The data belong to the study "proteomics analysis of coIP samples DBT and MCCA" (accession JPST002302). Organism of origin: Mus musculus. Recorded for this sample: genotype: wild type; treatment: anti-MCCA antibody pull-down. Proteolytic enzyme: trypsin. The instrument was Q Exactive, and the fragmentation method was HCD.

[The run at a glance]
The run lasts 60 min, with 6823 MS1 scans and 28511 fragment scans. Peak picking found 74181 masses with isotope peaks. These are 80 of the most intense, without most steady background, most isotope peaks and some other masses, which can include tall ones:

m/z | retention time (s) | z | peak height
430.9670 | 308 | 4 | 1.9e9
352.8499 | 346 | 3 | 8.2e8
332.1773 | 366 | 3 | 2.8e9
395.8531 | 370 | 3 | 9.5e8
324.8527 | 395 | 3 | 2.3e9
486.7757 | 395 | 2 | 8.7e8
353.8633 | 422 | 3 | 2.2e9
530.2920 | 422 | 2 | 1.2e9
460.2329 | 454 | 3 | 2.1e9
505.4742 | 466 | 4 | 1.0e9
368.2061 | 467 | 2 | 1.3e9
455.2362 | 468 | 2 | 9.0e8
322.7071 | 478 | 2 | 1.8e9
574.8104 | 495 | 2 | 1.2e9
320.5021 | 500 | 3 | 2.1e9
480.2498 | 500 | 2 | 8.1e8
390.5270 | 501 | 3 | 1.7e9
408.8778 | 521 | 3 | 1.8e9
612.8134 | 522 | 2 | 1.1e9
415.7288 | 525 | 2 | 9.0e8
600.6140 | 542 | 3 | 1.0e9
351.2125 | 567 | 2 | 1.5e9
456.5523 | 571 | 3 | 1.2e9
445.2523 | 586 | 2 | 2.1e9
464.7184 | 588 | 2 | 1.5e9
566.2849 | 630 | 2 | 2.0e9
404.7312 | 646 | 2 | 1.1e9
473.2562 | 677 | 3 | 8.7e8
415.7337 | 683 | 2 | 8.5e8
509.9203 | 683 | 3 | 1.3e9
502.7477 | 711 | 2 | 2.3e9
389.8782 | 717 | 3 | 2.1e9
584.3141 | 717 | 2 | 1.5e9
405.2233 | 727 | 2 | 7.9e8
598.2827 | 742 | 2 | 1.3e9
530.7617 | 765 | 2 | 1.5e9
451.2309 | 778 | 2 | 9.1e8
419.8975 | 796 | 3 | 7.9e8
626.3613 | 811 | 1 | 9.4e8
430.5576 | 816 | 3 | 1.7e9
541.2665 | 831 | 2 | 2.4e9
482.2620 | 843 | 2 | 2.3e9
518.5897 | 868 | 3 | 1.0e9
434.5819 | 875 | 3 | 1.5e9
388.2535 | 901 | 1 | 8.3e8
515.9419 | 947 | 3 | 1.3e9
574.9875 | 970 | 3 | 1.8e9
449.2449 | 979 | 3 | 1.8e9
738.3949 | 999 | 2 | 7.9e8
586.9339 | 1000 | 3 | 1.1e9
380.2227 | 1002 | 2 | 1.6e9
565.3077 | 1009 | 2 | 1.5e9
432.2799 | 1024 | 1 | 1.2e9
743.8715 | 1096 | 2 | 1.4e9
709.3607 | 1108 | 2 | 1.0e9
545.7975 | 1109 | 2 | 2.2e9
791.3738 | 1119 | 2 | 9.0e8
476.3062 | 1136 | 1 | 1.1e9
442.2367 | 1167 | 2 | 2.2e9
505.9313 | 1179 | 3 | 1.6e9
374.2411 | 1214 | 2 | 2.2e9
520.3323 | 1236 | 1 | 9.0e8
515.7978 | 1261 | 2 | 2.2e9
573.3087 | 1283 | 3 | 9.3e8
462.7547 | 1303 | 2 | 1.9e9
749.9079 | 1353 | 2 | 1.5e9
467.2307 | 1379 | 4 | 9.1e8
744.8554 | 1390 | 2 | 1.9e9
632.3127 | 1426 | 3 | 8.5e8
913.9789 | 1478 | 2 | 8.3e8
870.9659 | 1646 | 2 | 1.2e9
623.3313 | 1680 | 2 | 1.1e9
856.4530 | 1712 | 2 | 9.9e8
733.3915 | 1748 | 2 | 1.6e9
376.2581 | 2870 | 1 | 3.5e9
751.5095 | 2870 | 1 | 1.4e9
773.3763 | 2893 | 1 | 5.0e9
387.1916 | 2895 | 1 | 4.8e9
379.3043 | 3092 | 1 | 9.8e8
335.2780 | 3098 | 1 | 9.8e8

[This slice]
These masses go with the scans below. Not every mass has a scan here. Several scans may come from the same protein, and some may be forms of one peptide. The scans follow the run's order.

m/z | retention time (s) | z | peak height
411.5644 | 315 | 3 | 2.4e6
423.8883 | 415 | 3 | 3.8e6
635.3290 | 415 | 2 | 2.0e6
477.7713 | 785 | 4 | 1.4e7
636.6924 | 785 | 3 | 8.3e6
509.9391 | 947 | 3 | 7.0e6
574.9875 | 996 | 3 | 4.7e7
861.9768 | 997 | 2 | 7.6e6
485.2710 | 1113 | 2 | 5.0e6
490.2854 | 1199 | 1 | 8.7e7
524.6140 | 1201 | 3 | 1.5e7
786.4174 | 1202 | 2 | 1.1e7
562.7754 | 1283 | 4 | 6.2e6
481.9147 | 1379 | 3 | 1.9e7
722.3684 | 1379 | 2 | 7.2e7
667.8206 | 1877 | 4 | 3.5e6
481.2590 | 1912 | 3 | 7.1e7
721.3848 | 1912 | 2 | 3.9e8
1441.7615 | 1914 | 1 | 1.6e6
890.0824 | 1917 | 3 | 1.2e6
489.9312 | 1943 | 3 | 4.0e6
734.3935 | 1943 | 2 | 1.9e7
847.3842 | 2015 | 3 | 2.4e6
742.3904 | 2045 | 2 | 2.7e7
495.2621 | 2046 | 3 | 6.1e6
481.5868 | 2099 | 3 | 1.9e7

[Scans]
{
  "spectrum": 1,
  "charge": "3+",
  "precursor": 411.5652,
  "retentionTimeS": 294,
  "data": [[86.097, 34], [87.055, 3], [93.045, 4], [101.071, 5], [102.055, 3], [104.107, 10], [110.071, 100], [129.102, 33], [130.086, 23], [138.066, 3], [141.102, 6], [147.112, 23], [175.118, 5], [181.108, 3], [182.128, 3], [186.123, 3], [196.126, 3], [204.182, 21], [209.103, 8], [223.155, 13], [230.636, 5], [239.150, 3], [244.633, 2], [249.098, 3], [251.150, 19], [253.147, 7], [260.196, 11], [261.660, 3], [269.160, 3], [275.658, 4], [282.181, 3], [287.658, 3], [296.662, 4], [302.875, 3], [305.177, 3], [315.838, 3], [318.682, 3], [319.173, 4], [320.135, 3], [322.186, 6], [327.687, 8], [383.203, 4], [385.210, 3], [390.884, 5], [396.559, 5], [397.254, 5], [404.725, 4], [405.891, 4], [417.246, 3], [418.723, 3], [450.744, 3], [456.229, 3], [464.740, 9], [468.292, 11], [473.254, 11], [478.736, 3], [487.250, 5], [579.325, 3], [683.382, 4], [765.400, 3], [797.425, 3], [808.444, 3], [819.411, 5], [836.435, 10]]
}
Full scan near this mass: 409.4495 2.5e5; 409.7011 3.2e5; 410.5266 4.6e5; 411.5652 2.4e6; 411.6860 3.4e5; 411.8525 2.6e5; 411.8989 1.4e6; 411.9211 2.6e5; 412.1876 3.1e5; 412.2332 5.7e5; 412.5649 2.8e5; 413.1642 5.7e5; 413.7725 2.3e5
Proposed sequence: HLK[Carbamidomethyl]NSQAHLK
How sure: 90%
Ions assigned: 86.097 (L/I immonium), 87.055 (N immonium), 101.071 (Q immonium), 110.071 (H immonium), 129.102 (y1-H2O+), 130.086 (y1-NH3+), 147.112 (y1+), 181.108 (int(AH-CO)), 209.103 (int(AH)), 223.155 (a2+), 251.150 (b2+), 260.196 (y2+), 275.658 (b4++), 319.173 (b5++), 322.186 (int(AHL)), 383.203 (b6++), 397.254 (y3+), 405.891 (p-NH3+++), 418.723 (b7++), 468.292 (y4+), 478.736 (b8-NH3++), 487.250 (b8++), 579.325 (y5-NH3+), 683.382 (y6+), 765.400 (b6+), 797.425 (y7+), 808.444 (a7+), 819.411 (b7-NH3+), 836.435 (b7+)

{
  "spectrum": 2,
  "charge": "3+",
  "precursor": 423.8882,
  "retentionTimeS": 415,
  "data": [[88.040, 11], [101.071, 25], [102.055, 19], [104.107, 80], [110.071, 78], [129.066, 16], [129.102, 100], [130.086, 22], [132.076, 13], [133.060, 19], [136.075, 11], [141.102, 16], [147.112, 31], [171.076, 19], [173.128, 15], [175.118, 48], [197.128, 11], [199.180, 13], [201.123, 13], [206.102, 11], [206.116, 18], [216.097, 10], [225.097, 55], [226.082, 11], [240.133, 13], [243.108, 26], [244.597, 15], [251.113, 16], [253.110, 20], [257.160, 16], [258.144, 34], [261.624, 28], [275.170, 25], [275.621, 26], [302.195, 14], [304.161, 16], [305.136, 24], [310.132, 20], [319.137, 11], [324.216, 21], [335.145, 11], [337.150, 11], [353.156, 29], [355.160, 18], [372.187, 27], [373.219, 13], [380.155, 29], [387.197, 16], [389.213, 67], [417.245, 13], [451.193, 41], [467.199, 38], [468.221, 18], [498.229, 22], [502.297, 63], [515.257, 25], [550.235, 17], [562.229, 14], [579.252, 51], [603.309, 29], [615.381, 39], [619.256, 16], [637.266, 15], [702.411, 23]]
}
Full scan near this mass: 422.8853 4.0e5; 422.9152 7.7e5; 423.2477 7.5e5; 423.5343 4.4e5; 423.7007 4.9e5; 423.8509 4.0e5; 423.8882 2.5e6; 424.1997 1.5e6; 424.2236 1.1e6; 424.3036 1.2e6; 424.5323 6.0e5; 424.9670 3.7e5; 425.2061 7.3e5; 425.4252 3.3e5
Proposed sequence: HSQNTSLINQK
How sure: 99%
Ions assigned: 101.071 (Q immonium), 110.071 (H immonium), 129.102 (y1-H2O+), 130.086 (y1-NH3+), 147.112 (y1+), 225.097 (b2+), 257.160 (y2-H2O+), 258.144 (y2-NH3+), 275.170 (y2+), 275.621 (b5-H2O++), 319.137 (b6-H2O++), 335.145 (b3-H2O+), 353.156 (b3+), 372.187 (y3-NH3+), 389.213 (y3+), 467.199 (b4+), 502.297 (y4+), 550.235 (b5-H2O+), 615.381 (y5+), 637.266 (b6-H2O+), 702.411 (y6+)

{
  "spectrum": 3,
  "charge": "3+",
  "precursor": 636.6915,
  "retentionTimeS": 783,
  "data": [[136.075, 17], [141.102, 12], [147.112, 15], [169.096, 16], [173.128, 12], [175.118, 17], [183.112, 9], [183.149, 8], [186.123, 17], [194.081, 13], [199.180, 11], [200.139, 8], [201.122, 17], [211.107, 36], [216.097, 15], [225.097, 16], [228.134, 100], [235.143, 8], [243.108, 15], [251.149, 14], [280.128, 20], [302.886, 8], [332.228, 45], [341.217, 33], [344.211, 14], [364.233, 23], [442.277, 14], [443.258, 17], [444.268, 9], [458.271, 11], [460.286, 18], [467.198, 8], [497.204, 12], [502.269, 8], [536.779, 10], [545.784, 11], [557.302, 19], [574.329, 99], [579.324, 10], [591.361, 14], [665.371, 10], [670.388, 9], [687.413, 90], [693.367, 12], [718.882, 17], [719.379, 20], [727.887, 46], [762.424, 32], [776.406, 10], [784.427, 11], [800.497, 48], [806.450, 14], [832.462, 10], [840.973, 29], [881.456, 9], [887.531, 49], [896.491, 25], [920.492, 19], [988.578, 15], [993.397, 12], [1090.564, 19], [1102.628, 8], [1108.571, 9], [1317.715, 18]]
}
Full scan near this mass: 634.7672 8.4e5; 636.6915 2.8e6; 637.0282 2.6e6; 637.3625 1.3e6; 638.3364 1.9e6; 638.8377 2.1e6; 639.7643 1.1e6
Proposed sequence: VQLLHSQNTSLINQK[Carbamidomethyl]K
How sure: 85%
Competing matches: another sequence or form, probability 15%
Ions assigned: 147.112 (y1+), 173.128 (int(SL-CO)), 183.112 (int(SL-H2O)), 200.139 (a2+), 201.122 (int(SL)), 211.107 (b2-NH3+), 216.097 (int(SQ)), 225.097 (int(HS)), 228.134 (b2+), 243.108 (int(QN)), 251.149 (int(LH)), 332.228 (y2+), 341.217 (b3+), 344.211 (y5++), 364.233 (int(LLH)), 442.277 (y3-H2O+), 443.258 (y3-NH3+), 444.268 (y7++), 460.286 (y3+), 467.198 (int(HSQN)), 502.269 (b9-H2O++), 545.784 (b10-H2O++), 557.302 (y4-NH3+), 574.329 (y4+), 591.361 (b5+), 670.388 (y5-NH3+), 687.413 (y5+), 718.882 (y12-H2O++), 719.379 (y12-NH3++), 727.887 (y12++), 784.427 (y13++), 800.497 (y6+), 806.450 (b7+), 832.462 (y14-NH3++), 840.973 (y14++), 887.531 (y7+), 896.491 (y15-NH3++), 920.492 (b8+), 988.578 (y8+), 1090.564 (b10-H2O+), 1102.628 (y9+), 1108.571 (b10+), 1317.715 (y11+)

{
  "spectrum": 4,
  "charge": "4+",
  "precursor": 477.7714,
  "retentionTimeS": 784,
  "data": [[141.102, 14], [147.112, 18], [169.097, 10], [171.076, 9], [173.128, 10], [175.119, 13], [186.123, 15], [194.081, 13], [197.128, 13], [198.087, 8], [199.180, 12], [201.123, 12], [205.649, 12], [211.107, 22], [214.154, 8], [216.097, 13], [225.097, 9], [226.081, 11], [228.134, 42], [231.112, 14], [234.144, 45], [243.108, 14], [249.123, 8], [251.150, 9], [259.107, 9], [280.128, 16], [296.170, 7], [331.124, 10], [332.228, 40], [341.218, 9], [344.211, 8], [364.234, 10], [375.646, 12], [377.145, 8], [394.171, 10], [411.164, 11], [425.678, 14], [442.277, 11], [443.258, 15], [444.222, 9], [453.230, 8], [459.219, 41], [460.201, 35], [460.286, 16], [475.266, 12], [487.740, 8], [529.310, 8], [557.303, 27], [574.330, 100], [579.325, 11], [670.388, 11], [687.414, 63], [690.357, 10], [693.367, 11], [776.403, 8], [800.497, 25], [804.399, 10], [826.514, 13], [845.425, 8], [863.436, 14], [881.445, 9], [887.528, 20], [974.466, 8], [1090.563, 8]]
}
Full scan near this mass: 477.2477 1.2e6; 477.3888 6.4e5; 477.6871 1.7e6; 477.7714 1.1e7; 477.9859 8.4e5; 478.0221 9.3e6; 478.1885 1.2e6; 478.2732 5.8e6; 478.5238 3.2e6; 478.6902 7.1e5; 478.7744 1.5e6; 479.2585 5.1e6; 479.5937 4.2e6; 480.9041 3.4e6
The same neutral mass as scan 3, at another charge and at about the same time. Shared peaks include that scan's y1+, y2+, y3+, y4+, y5+, y5++, y6+ and y7+.
Proposed sequence: VQLLHSQNTSLINQK[Carbamidomethyl]K
How sure: 85%
Competing matches: another sequence or form, probability 15%
Ions assigned: 147.112 (y1+), 173.128 (int(SL-CO)), 198.087 (int(SQ-H2O)), 201.123 (int(SL)), 211.107 (b2-NH3+), 216.097 (int(SQ)), 225.097 (int(HS)), 228.134 (b2+), 243.108 (int(QN)), 251.150 (int(LH)), 332.228 (y2+), 341.218 (b3+), 344.211 (y5++), 364.234 (int(LLH)), 442.277 (y3-H2O+), 443.258 (y3-NH3+), 460.286 (y3+), 557.303 (y4-NH3+), 574.330 (y4+), 670.388 (y5-NH3+), 687.414 (y5+), 800.497 (y6+), 887.528 (y7+), 1090.563 (b10-H2O+)

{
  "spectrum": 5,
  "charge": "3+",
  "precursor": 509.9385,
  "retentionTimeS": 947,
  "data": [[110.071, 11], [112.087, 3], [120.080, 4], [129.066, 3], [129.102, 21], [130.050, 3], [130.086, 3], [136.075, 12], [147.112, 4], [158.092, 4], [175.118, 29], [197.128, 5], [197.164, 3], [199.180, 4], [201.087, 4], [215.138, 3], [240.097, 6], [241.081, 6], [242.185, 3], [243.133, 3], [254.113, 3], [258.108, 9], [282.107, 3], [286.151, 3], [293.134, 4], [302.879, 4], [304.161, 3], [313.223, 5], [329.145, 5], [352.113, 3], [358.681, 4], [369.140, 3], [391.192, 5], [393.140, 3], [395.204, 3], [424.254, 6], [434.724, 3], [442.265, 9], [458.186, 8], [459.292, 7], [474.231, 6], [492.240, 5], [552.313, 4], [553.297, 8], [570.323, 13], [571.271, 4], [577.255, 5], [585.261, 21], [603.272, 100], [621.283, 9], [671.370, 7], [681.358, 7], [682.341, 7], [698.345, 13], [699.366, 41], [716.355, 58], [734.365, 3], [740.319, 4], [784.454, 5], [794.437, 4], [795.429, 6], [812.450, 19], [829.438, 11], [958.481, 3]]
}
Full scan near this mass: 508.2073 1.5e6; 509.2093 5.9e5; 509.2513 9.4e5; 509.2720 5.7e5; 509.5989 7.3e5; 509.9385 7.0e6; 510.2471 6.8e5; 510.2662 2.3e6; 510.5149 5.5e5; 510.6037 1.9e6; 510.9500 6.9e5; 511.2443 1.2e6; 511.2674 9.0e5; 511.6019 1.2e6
Proposed sequence: unidentified

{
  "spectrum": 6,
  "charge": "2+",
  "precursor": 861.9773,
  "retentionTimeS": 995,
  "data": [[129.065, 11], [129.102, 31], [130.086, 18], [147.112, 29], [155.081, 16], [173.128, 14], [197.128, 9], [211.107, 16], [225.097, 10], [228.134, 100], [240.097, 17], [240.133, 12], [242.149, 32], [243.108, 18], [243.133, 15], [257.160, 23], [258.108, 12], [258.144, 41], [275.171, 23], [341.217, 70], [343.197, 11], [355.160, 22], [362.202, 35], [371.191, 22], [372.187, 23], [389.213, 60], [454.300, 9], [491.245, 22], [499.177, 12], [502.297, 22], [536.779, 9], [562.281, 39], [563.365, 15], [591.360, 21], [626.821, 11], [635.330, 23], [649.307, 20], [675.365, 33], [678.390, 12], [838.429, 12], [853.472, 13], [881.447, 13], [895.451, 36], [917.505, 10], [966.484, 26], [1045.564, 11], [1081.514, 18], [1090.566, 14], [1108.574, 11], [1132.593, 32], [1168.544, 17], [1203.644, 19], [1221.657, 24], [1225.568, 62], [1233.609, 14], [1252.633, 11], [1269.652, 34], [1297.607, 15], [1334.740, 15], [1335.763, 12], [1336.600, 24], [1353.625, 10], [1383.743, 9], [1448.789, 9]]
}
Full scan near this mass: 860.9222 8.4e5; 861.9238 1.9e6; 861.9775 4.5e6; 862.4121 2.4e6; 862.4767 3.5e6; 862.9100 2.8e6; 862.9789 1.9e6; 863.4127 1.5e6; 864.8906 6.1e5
Against scan 3, this peptide measures about 185.11 Da lighter. Recurring here: that scan's b2+, b3+, b5+, b10+ and y1+. Moved by the same mass: that scan's y3+ to 275.171 (y2+ here), y4+ to 389.213 (y3+ here), y5+ to 502.297 (y4+ here), y9+ to 917.505 (y8+ here), y11+ to 1132.593 (y10+ here).
Proposed sequence: VQLLHSQNTSLINQK
How sure: 99%
Ions assigned: 129.102 (y1-H2O+), 130.086 (y1-NH3+), 147.112 (y1+), 211.107 (b2-NH3+), 225.097 (int(HS)), 228.134 (b2+), 243.108 (int(QN)), 257.160 (y2-H2O+), 258.144 (y2-NH3+), 275.171 (y2+), 341.217 (b3+), 372.187 (y3-NH3+), 389.213 (y3+), 454.300 (b4+), 502.297 (y4+), 563.365 (a5+), 591.360 (b5+), 626.821 (y11-NH3++), 635.330 (y11++), 678.390 (b6+), 853.472 (p-NH3++), 917.505 (y8+), 1045.564 (y9+), 1090.566 (b10-H2O+), 1108.574 (b10+), 1132.593 (y10+), 1203.644 (b11-H2O+), 1221.657 (b11+), 1252.633 (y11-NH3+), 1269.652 (y11+), 1334.740 (b12+), 1448.789 (b13+)
Another precursor seems to contribute: AGLEQGSDAGYLAESQK, 2+, precursor 862.41. Ions: 129.065 (b2+), 242.149 (b3+), 362.202 (y3+), 371.191 (b4+), 491.245 (y4+), 562.281 (y5+), 675.365 (y6+), 838.429 (y7+), 895.451 (y8+), 966.484 (y9+), 1081.514 (y10+), 1168.544 (y11+), 1225.568 (y12+), 1353.625 (y13+)

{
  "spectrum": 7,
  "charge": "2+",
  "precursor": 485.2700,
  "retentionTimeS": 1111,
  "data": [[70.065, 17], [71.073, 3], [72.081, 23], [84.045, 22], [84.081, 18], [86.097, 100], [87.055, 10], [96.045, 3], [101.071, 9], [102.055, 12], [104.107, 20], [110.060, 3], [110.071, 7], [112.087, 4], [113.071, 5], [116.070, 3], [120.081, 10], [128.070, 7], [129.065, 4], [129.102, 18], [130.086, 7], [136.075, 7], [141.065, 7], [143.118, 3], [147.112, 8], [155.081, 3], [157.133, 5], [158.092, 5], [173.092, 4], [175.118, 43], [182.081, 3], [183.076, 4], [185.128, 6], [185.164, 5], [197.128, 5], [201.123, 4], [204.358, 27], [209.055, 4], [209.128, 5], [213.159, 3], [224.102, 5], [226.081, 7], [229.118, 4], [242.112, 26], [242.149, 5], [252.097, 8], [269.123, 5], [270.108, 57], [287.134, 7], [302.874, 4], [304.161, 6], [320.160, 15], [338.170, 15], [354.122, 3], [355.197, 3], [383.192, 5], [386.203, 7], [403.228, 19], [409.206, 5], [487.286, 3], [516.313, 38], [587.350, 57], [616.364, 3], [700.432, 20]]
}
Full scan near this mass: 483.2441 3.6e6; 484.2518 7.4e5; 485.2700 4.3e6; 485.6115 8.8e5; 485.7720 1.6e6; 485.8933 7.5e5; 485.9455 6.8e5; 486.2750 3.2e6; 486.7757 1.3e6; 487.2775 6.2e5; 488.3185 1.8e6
Proposed sequence: [Delta:H(2)C(2)]-ENIAIVER
How sure: 90%
Ions assigned: 72.081 (V immonium), 84.045 (E-H2O immonium), 86.097 (L/I immonium), 87.055 (N immonium), 102.055 (E immonium), 112.087 (R-NH3 immonium), 128.070 (a1+), 157.133 (int(IA-CO)), 158.092 (y1-NH3+), 175.118 (y1+), 185.128 (int(IA)), 185.164 (int(IV-CO)), 201.123 (int(VE-CO)), 213.159 (int(IV)), 229.118 (int(VE)), 242.112 (a2+), 252.097 (b2-H2O+), 270.108 (b2+), 287.134 (y2-NH3+), 304.161 (y2+), 355.197 (a3+), 383.192 (b3+), 386.203 (y3-NH3+), 403.228 (y3+), 516.313 (y4+), 587.350 (y5+), 700.432 (y6+)

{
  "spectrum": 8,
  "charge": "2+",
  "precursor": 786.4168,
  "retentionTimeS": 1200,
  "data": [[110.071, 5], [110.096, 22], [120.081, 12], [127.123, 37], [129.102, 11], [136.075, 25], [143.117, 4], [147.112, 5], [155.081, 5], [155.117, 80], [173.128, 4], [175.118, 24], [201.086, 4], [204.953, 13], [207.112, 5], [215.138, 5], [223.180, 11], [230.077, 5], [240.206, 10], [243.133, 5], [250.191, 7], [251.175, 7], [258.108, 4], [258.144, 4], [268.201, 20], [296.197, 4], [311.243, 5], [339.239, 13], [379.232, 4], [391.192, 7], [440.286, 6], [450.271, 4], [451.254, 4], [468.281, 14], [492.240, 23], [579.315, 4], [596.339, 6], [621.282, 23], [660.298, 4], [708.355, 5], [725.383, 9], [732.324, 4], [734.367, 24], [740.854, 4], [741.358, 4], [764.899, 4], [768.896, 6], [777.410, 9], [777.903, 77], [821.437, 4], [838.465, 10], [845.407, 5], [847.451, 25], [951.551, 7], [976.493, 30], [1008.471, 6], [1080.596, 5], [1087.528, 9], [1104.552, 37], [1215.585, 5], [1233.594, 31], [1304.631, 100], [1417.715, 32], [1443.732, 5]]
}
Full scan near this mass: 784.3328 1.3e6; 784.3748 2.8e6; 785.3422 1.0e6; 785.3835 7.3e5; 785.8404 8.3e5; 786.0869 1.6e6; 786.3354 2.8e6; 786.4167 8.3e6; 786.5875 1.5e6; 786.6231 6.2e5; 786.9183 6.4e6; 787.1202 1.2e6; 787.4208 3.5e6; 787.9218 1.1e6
Proposed sequence: [Delta:H(2)C(2)]-KLAEQELIETSER
How sure: 90%
Ions assigned: 127.123 (a1+), 155.117 (b1+), 175.118 (y1+), 201.086 (int(AE)), 215.138 (int(EL-CO)), 240.206 (a2+), 243.133 (int(EL)), 250.191 (b2-H2O+), 251.175 (b2-NH3+), 258.108 (int(EQ)), 268.201 (b2+), 311.243 (a3+), 339.239 (b3+), 391.192 (y3+), 440.286 (a4+), 450.271 (b4-H2O+), 451.254 (b4-NH3+), 468.281 (b4+), 492.240 (y4+), 579.315 (b5-NH3+), 596.339 (b5+), 621.282 (y5+), 708.355 (b6-NH3+), 725.383 (b6+), 734.367 (y6+), 777.410 (p-H2O++), 777.903 (p-NH3++), 821.437 (b7-NH3+), 838.465 (b7+), 847.451 (y7+), 951.551 (b8+), 976.493 (y8+), 1080.596 (b9+), 1087.528 (y9-NH3+), 1104.552 (y9+), 1215.585 (y10-H2O+), 1233.594 (y10+), 1304.631 (y11+), 1417.715 (y12+)

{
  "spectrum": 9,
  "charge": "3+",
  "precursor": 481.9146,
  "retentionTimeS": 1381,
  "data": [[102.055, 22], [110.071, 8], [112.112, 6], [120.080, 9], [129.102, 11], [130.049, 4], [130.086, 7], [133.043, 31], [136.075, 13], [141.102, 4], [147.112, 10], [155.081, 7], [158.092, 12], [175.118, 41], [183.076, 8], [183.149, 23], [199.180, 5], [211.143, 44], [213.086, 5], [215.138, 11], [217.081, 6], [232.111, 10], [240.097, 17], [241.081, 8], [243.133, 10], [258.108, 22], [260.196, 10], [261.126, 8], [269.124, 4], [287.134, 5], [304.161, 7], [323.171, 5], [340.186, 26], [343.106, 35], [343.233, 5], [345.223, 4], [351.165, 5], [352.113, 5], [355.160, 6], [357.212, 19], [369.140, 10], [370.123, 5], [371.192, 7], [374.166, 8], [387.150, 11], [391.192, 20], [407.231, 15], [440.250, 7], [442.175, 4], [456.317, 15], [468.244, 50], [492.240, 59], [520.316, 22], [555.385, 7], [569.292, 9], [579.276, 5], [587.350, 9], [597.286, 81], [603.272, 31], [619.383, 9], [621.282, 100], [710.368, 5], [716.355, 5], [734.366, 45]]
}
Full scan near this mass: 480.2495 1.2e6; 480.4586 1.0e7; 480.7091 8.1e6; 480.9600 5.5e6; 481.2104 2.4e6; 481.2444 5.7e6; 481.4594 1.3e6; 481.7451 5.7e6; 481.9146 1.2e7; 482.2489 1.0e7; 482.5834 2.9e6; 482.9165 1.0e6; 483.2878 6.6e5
Compared with scan 8, the neutral mass is about 128.10 Da lighter. Recurring here: that scan's y1+, y3+, y4+, y5+ and y6+. Moved by the same mass: that scan's b3+ to 211.143 (b2+ here), b4+ to 340.186 (b3+ here), b5+ to 468.244 (b4+ here), b6+ to 597.286 (b5+ here), b7+ to 710.368 (b6+ here).
Proposed sequence: [Delta:H(2)C(2)]-LAEQELIETSER
How sure: 90%
Ions assigned: 102.055 (E immonium), 112.112 (a1+), 158.092 (y1-NH3+), 175.118 (y1+), 183.149 (a2+), 211.143 (b2+), 215.138 (int(EL-CO)), 217.081 (int(SE)), 240.097 (int(EQ-H2O)), 243.133 (int(EL)), 258.108 (int(EQ)), 287.134 (y2-NH3+), 304.161 (y2+), 340.186 (b3+), 369.140 (int(EQE-H2O)), 371.192 (int(QEL)), 374.166 (y3-NH3+), 387.150 (int(EQE)), 391.192 (y3+), 440.250 (a4+), 468.244 (b4+), 492.240 (y4+), 569.292 (a5+), 579.276 (b5-H2O+), 597.286 (b5+), 603.272 (y5-H2O+), 621.282 (y5+), 710.368 (b6+), 716.355 (y6-H2O+), 734.366 (y6+)

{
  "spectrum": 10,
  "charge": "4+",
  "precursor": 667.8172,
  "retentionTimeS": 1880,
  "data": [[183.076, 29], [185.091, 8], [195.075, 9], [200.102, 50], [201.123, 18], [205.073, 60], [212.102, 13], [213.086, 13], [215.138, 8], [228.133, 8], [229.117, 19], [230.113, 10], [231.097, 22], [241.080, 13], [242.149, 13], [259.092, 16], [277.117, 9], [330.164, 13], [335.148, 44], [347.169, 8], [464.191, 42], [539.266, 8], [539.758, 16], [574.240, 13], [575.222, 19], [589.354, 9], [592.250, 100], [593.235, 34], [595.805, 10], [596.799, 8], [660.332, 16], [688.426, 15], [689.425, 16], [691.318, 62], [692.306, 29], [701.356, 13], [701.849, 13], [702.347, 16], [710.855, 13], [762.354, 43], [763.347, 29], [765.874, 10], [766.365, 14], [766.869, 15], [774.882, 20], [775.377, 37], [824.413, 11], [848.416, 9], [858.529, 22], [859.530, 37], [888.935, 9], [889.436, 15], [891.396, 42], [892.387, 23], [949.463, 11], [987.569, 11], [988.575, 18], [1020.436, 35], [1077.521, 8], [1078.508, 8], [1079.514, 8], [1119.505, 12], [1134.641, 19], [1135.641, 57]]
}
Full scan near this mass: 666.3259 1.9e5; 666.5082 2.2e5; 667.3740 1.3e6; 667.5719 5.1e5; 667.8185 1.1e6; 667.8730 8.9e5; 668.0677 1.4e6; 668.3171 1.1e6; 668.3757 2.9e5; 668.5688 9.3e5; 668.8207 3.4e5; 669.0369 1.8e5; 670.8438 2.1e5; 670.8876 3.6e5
Proposed sequence: KKM[Oxidation]ESDLTQLQTEVEEAVQEC[Carbamidomethyl]R picked at isotope +1
How sure: 45%
Competing matches: KKM[Oxidation]ESDLTQLQ[Deamidated]TEVEEAVQEC[Carbamidomethyl]R, probability 35%; KKM[Oxidation]ESDLTQ[Deamidated]LQTEVEEAVQEC[Carbamidomethyl]R, probability 5%
Ions assigned, assuming the first: 201.123 (int(DL-CO)), 212.102 (int(TQ-H2O)), 213.086 (int(TE-H2O)), 215.138 (int(LT)), 228.133 (int(VQ)), 229.117 (int(DL)), 230.113 (int(TQ)), 231.097 (int(TE)), 241.080 (int(EE-H2O)), 242.149 (int(QL)), 259.092 (int(EE)), 330.164 (int(DLT)), 335.148 (y2+), 464.191 (y3+), 539.266 (b9++), 574.240 (y4-H2O+), 575.222 (y4-NH3+), 592.250 (y4+), 595.805 (b10++), 691.318 (y5+), 701.356 (b12-H2O++), 701.849 (b12-NH3++), 702.347 (b12-NH3++ iso1), 762.354 (y6+), 765.874 (b13-H2O++), 766.365 (b13-NH3++), 766.869 (b13-NH3++ iso1), 774.882 (b13++), 824.413 (b14++), 848.416 (b7+), 888.935 (b15++), 889.436 (b15++ iso1), 891.396 (y7+), 949.463 (b8+), 1020.436 (y8+), 1077.521 (b9+), 1119.505 (y9+)

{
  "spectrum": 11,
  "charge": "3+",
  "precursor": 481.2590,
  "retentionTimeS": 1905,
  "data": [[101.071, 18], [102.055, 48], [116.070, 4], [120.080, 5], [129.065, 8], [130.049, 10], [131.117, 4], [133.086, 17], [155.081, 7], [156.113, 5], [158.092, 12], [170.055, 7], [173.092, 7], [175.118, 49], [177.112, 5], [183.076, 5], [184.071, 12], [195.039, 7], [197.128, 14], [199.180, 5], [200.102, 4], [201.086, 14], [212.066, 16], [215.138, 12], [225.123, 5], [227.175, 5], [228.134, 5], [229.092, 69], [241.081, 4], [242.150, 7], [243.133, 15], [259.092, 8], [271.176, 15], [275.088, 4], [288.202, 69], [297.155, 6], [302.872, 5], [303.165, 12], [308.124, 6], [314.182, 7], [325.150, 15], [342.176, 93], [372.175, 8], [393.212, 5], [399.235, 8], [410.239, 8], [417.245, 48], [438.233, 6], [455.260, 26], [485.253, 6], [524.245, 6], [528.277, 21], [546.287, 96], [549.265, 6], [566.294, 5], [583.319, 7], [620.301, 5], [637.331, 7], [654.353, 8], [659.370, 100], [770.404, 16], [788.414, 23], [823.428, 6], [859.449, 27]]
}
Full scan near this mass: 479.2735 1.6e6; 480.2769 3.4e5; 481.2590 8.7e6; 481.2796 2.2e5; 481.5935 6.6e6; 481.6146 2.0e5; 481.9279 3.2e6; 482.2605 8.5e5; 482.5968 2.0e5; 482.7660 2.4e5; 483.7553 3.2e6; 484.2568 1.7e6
Proposed sequence: NNLLQAELEELR
How sure: 99%
Ions assigned: 101.071 (Q immonium), 102.055 (E immonium), 158.092 (y1-NH3+), 173.092 (int(AE-CO)), 175.118 (y1+), 183.076 (int(AE-H2O)), 199.180 (int(LL-CO)), 200.102 (int(QA)), 201.086 (int(AE)), 212.066 (b2-NH3+), 215.138 (int(EL-CO)), 225.123 (int(EL-H2O)), 227.175 (int(LL)), 228.134 (int(NL)), 229.092 (b2+), 241.081 (int(EE-H2O)), 242.150 (int(LQ)), 243.133 (int(EL)), 259.092 (int(EE)), 271.176 (y2-NH3+), 288.202 (y2+), 314.182 (a3+), 325.150 (b3-NH3+), 342.176 (b3+), 372.175 (int(ELE)), 399.235 (y3-H2O+), 417.245 (y3+), 438.233 (b4-NH3+), 455.260 (b4+), 485.253 (y8-H2O++), 528.277 (y4-H2O+), 546.287 (y4+), 566.294 (b5-NH3+), 583.319 (b5+), 637.331 (b6-NH3+), 654.353 (b6+), 659.370 (y5+), 770.404 (y6-H2O+), 788.414 (y6+), 859.449 (y7+)

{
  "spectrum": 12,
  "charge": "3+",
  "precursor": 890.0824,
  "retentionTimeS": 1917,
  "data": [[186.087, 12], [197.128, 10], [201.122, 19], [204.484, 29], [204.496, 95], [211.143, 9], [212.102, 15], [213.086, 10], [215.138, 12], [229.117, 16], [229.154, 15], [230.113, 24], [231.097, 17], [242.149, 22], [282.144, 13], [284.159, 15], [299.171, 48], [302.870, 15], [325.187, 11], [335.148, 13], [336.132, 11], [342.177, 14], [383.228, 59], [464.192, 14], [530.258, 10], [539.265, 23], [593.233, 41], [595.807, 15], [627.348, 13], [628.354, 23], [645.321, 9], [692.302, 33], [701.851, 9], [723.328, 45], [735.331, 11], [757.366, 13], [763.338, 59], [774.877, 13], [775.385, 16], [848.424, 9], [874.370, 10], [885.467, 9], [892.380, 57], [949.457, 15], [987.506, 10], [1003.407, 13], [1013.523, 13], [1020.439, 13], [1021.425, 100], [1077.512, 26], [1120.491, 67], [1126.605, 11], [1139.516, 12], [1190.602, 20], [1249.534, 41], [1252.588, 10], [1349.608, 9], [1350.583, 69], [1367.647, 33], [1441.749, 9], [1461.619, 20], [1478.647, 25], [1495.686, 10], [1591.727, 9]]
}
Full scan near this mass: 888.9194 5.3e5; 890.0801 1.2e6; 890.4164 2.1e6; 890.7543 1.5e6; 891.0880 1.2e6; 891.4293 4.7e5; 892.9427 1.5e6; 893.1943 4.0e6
Proposed sequence: KKM[Oxidation]ESDLTQLQTEVEEAVQ[Deamidated]EC[Carbamidomethyl]R
How sure: 99%
Ions assigned: 197.128 (int(LT-H2O)), 201.122 (int(DL-CO)), 212.102 (int(TQ-H2O)), 213.086 (int(TE-H2O)), 215.138 (int(LT)), 229.117 (int(DL)), 230.113 (int(TQ)), 231.097 (int(TE)), 242.149 (int(QL)), 335.148 (y2+), 464.192 (y3+), 530.258 (b9-H2O++), 539.265 (b9++), 593.233 (y4+), 595.807 (b10++), 692.302 (y5+), 701.851 (b12-NH3++), 735.331 (b6+), 763.338 (y6+), 774.877 (b13++), 775.385 (b13++ iso1), 848.424 (b7+), 874.370 (y7-H2O+), 885.467 (b8-CH4SO+), 892.380 (y7+), 949.457 (b8+), 1003.407 (y8-H2O+), 1013.523 (b9-CH4SO+), 1021.425 (y8+), 1077.512 (b9+), 1120.491 (y9+), 1126.605 (b10-CH4SO+), 1190.602 (b10+), 1249.534 (y10+), 1350.583 (y11+), 1461.619 (y12-NH3+), 1478.647 (y12+), 1591.727 (y13+)

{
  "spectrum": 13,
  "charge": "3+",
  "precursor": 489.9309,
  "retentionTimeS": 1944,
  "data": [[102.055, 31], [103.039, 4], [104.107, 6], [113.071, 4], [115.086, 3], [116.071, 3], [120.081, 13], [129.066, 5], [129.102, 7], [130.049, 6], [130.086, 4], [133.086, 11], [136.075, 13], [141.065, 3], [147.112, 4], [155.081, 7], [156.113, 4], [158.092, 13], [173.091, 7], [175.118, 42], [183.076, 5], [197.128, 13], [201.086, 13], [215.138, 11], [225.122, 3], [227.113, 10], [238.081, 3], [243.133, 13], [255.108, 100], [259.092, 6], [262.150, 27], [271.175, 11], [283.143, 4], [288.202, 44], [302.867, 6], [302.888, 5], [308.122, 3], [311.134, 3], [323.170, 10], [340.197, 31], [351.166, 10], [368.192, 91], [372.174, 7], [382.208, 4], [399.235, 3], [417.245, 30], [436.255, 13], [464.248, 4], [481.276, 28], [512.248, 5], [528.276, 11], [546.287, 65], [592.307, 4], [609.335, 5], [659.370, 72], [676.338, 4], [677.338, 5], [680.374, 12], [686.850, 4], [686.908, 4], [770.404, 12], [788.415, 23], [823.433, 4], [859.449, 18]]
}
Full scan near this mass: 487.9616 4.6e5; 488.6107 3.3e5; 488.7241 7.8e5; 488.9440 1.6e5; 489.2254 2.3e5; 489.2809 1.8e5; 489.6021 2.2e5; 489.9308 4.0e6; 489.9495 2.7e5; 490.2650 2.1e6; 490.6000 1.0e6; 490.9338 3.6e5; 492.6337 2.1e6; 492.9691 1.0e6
Against scan 11, this peptide measures about 26.02 Da heavier. Recurring here: that scan's y1+, y2+, y3+, y4+, y5+, y6+ and y7+. Moved by the same mass: scan 11's b2+ to 255.108, b3+ to 368.192, b4+ to 481.276, b5+ to 609.335, b6+ to 680.374.
Proposed sequence: [Delta:H(2)C(2)]-NNLLQAELEELR
How sure: 90%
Ions assigned: 102.055 (E immonium), 113.071 (a1+), 141.065 (b1+), 158.092 (y1-NH3+), 173.091 (int(AE-CO)), 175.118 (y1+), 183.076 (int(AE-H2O)), 201.086 (int(AE)), 215.138 (int(EL-CO)), 225.122 (int(EL-H2O)), 227.113 (a2+), 238.081 (b2-NH3+), 243.133 (int(EL)), 255.108 (b2+), 259.092 (int(EE)), 271.175 (y2-NH3+), 288.202 (y2+), 340.197 (a3+), 351.166 (b3-NH3+), 368.192 (b3+), 372.174 (int(ELE)), 399.235 (y3-H2O+), 417.245 (y3+), 464.248 (b4-NH3+), 481.276 (b4+), 528.276 (y4-H2O+), 546.287 (y4+), 592.307 (b5-NH3+), 609.335 (b5+), 659.370 (y5+), 680.374 (b6+), 770.404 (y6-H2O+), 788.415 (y6+), 859.449 (y7+)

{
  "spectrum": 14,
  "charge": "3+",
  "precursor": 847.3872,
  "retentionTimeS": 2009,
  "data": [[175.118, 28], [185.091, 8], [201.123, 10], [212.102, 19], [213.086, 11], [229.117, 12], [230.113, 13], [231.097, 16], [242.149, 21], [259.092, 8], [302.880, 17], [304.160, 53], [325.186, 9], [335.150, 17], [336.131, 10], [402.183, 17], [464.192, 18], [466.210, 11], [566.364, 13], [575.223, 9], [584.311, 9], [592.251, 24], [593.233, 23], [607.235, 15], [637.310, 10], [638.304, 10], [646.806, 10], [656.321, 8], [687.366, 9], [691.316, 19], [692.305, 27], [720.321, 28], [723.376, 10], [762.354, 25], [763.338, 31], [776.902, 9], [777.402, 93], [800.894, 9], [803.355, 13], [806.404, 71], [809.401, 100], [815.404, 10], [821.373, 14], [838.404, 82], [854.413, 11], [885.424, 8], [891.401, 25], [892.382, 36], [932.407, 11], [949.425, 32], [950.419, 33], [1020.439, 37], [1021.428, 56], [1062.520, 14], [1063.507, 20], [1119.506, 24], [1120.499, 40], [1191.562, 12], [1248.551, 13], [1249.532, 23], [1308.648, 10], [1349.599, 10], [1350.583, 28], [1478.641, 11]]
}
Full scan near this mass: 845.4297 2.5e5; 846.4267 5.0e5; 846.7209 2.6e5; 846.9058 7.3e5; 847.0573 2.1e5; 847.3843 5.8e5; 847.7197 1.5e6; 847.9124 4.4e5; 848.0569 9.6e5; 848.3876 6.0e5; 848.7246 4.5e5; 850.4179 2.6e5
Relative to scan 12, this peptide measures about 128.09 Da lighter. Shared peaks include that scan's y2+, y3+ and y12+. Shifted by that mass: scan 12's b6+ to 607.235 (b5+ here), b8+ to 821.373 (b7+ here), b9+ to 949.425 (b8+ here), b10+ to 1062.520 (b9+ here).
Proposed sequence: KM[Oxidation]ESDLTQLQ[Deamidated]TEVEEAVQEC[Carbamidomethyl]R
How sure: 85%
Competing matches: KM[Oxidation]ESDLTQ[Deamidated]LQTEVEEAVQEC[Carbamidomethyl]R, probability 5%
Same sequence; the site is what is uncertain.
Ions assigned, assuming the first: 175.118 (y1+), 335.150 (y2+), 402.183 (b7-H2O++), 464.192 (y3+), 466.210 (b8-H2O++), 575.223 (y4-NH3+), 592.251 (y4+), 607.235 (b5+), 646.806 (b11++), 656.321 (b6-CH4SO+), 691.316 (y5+), 720.321 (b6+), 762.354 (y6+), 803.355 (b7-H2O+), 821.373 (b7+), 885.424 (b8-CH4SO+), 891.401 (y7+), 932.407 (b8-NH3+), 949.425 (b8+), 1020.439 (y8+), 1062.520 (b9+), 1119.506 (y9+), 1191.562 (b10+), 1248.551 (y10+), 1349.599 (y11+), 1478.641 (y12+)

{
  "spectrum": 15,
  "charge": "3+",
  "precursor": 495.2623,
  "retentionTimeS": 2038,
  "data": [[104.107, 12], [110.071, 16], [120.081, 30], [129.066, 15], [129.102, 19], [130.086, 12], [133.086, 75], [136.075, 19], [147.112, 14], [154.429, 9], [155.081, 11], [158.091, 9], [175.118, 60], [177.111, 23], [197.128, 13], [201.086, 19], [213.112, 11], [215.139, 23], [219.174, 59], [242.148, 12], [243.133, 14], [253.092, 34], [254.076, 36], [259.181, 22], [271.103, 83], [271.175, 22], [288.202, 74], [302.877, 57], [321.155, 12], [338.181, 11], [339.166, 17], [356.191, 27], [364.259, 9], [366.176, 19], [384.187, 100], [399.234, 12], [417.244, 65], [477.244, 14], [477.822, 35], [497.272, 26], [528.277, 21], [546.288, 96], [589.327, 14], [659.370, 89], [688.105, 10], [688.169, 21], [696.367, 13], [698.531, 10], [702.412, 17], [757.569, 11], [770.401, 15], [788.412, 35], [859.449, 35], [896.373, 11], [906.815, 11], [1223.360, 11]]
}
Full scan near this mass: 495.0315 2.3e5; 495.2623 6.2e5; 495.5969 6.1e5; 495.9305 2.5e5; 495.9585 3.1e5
Relative to scan 11, the neutral mass is about 42.01 Da heavier. The peaks in common include scan 11's y1+, y2+, y3+, y4+, y5+, y6+ and y7+. Moved by the same mass: that scan's b2+ to 271.103, b3+ to 384.187, b4+ to 497.272, b6+ to 696.367.
Proposed sequence: [Acetyl]-NNLLQAELEELR
How sure: 85%
Competing matches: another sequence or form, probability 15%
Ions assigned: 129.066 (a1+), 158.091 (y1-NH3+), 175.118 (y1+), 201.086 (int(AE)), 215.139 (int(EL-CO)), 242.148 (int(LQ)), 243.133 (int(EL)), 253.092 (b2-H2O+), 254.076 (b2-NH3+), 271.103 (b2+), 271.175 (y2-NH3+), 288.202 (y2+), 356.191 (a3+), 366.176 (b3-H2O+), 384.187 (b3+), 399.234 (y3-H2O+), 417.244 (y3+), 497.272 (b4+), 528.277 (y4-H2O+), 546.288 (y4+), 659.370 (y5+), 696.367 (b6+), 770.401 (y6-H2O+), 788.412 (y6+), 859.449 (y7+)

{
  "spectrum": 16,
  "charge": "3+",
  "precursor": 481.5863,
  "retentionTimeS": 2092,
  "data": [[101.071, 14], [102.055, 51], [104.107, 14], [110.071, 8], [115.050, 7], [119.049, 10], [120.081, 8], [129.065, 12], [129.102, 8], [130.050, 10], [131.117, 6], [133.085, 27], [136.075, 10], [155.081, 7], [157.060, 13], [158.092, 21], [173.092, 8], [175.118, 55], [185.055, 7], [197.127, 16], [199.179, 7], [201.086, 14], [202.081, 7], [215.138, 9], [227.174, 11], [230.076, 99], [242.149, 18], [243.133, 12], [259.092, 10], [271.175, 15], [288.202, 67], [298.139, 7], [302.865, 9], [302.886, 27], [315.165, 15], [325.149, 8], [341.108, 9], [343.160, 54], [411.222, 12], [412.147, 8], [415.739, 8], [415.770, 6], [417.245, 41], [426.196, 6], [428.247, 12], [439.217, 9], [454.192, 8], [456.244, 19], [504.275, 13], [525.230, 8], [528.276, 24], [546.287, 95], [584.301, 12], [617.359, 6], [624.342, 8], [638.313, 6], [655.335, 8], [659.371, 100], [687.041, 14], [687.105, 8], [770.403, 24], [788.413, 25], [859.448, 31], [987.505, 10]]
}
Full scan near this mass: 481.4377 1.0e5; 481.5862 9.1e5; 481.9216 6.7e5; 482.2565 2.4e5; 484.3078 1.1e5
Relative to scan 11, the neutral mass is about 0.98 Da heavier. The peaks in common include scan 11's y1+, y2+, y3+, y4+, y5+, y6+ and y7+. Shifted by that mass: that scan's b2+ to 230.076, b3+ to 343.160, b4+ to 456.244, b5+ to 584.301, b6+ to 655.335.
Proposed sequence: NN[Deamidated]LLQAELEELR
How sure: 80%
Competing matches: N[Deamidated]NLLQAELEELR, probability 20%
Same sequence; the site is what is uncertain.
Ions assigned, assuming the first: 101.071 (Q immonium), 102.055 (E immonium), 158.092 (y1-NH3+), 173.092 (int(AE-CO)), 175.118 (y1+), 199.179 (int(LL-CO)), 201.086 (int(AE)), 202.081 (a2+), 215.138 (int(EL-CO)), 227.174 (int(LL)), 230.076 (b2+), 242.149 (int(LQ)), 243.133 (int(EL)), 259.092 (int(EE)), 271.175 (y2-NH3+), 288.202 (y2+), 315.165 (a3+), 325.149 (b3-H2O+), 343.160 (b3+), 417.245 (y3+), 428.247 (a4+), 439.217 (b4-NH3+), 456.244 (b4+), 528.276 (y4-H2O+), 546.287 (y4+), 584.301 (b5+), 638.313 (b6-NH3+), 655.335 (b6+), 659.371 (y5+), 770.403 (y6-H2O+), 788.413 (y6+), 859.448 (y7+), 987.505 (y8+)

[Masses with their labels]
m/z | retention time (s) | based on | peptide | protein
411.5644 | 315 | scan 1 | HLK[Carbamidomethyl]NSQAHLK | Myh6
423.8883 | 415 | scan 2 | HSQNTSLINQK | Myh6 (or a close relative)
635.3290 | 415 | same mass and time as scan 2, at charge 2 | HSQNTSLINQK | Myh6 (or a close relative)
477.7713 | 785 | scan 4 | VQLLHSQNTSLINQK[Carbamidomethyl]K | Myh6 (or a close relative)
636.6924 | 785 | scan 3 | VQLLHSQNTSLINQK[Carbamidomethyl]K | Myh6 (or a close relative)
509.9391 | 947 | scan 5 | unknown | -
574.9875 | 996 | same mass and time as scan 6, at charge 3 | VQLLHSQNTSLINQK | Myh6 (or a close relative)
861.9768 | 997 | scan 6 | VQLLHSQNTSLINQK | Myh6 (or a close relative)
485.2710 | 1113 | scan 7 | [Delta:H(2)C(2)]-ENIAIVER | Myh6 (or a close relative)
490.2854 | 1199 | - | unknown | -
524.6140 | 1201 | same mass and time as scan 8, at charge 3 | [Delta:H(2)C(2)]-KLAEQELIETSER | Myh6 (or a close relative)
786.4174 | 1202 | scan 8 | [Delta:H(2)C(2)]-KLAEQELIETSER | Myh6 (or a close relative)
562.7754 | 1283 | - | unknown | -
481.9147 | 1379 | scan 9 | [Delta:H(2)C(2)]-LAEQELIETSER | Myh6 (or a close relative)
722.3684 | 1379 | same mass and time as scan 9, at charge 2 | [Delta:H(2)C(2)]-LAEQELIETSER | Myh6 (or a close relative)
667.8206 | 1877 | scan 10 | KKM[Oxidation]ESDLTQLQTEVEEAVQEC[Carbamidomethyl]R picked at isotope +1 (modification uncertain) | Myh6
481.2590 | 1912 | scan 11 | NNLLQAELEELR | Myh6 (or a close relative)
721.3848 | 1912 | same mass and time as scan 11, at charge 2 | NNLLQAELEELR | Myh6 (or a close relative)
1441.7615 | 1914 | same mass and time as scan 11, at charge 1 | NNLLQAELEELR | Myh6 (or a close relative)
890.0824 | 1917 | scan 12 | KKM[Oxidation]ESDLTQLQTEVEEAVQ[Deamidated]EC[Carbamidomethyl]R | Myh6
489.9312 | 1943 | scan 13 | [Delta:H(2)C(2)]-NNLLQAELEELR | Myh6 (or a close relative)
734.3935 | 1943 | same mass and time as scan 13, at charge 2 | [Delta:H(2)C(2)]-NNLLQAELEELR | Myh6 (or a close relative)
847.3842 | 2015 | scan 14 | KM[Oxidation]ESDLTQLQ[Deamidated]TEVEEAVQEC[Carbamidomethyl]R (site uncertain) | Myh6
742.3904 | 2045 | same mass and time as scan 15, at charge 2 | [Acetyl]-NNLLQAELEELR | Myh6 (or a close relative)
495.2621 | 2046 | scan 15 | [Acetyl]-NNLLQAELEELR | Myh6 (or a close relative)
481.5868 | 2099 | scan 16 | NN[Deamidated]LLQAELEELR (site uncertain) | Myh6 (or a close relative)

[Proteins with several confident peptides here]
- Scans 1, 2, 3, 4, 6, 7, 8, 9, 10, 11, 12, 13, 14, 15 and 16: 10 peptides of Myosin-6 (Myh6, Q02566). These scans cover residues 1644-1653, 1671-1678, 1680-1691 and 1702-1751 of its 1938 residues. 7 of the peptides could also come from a close relative.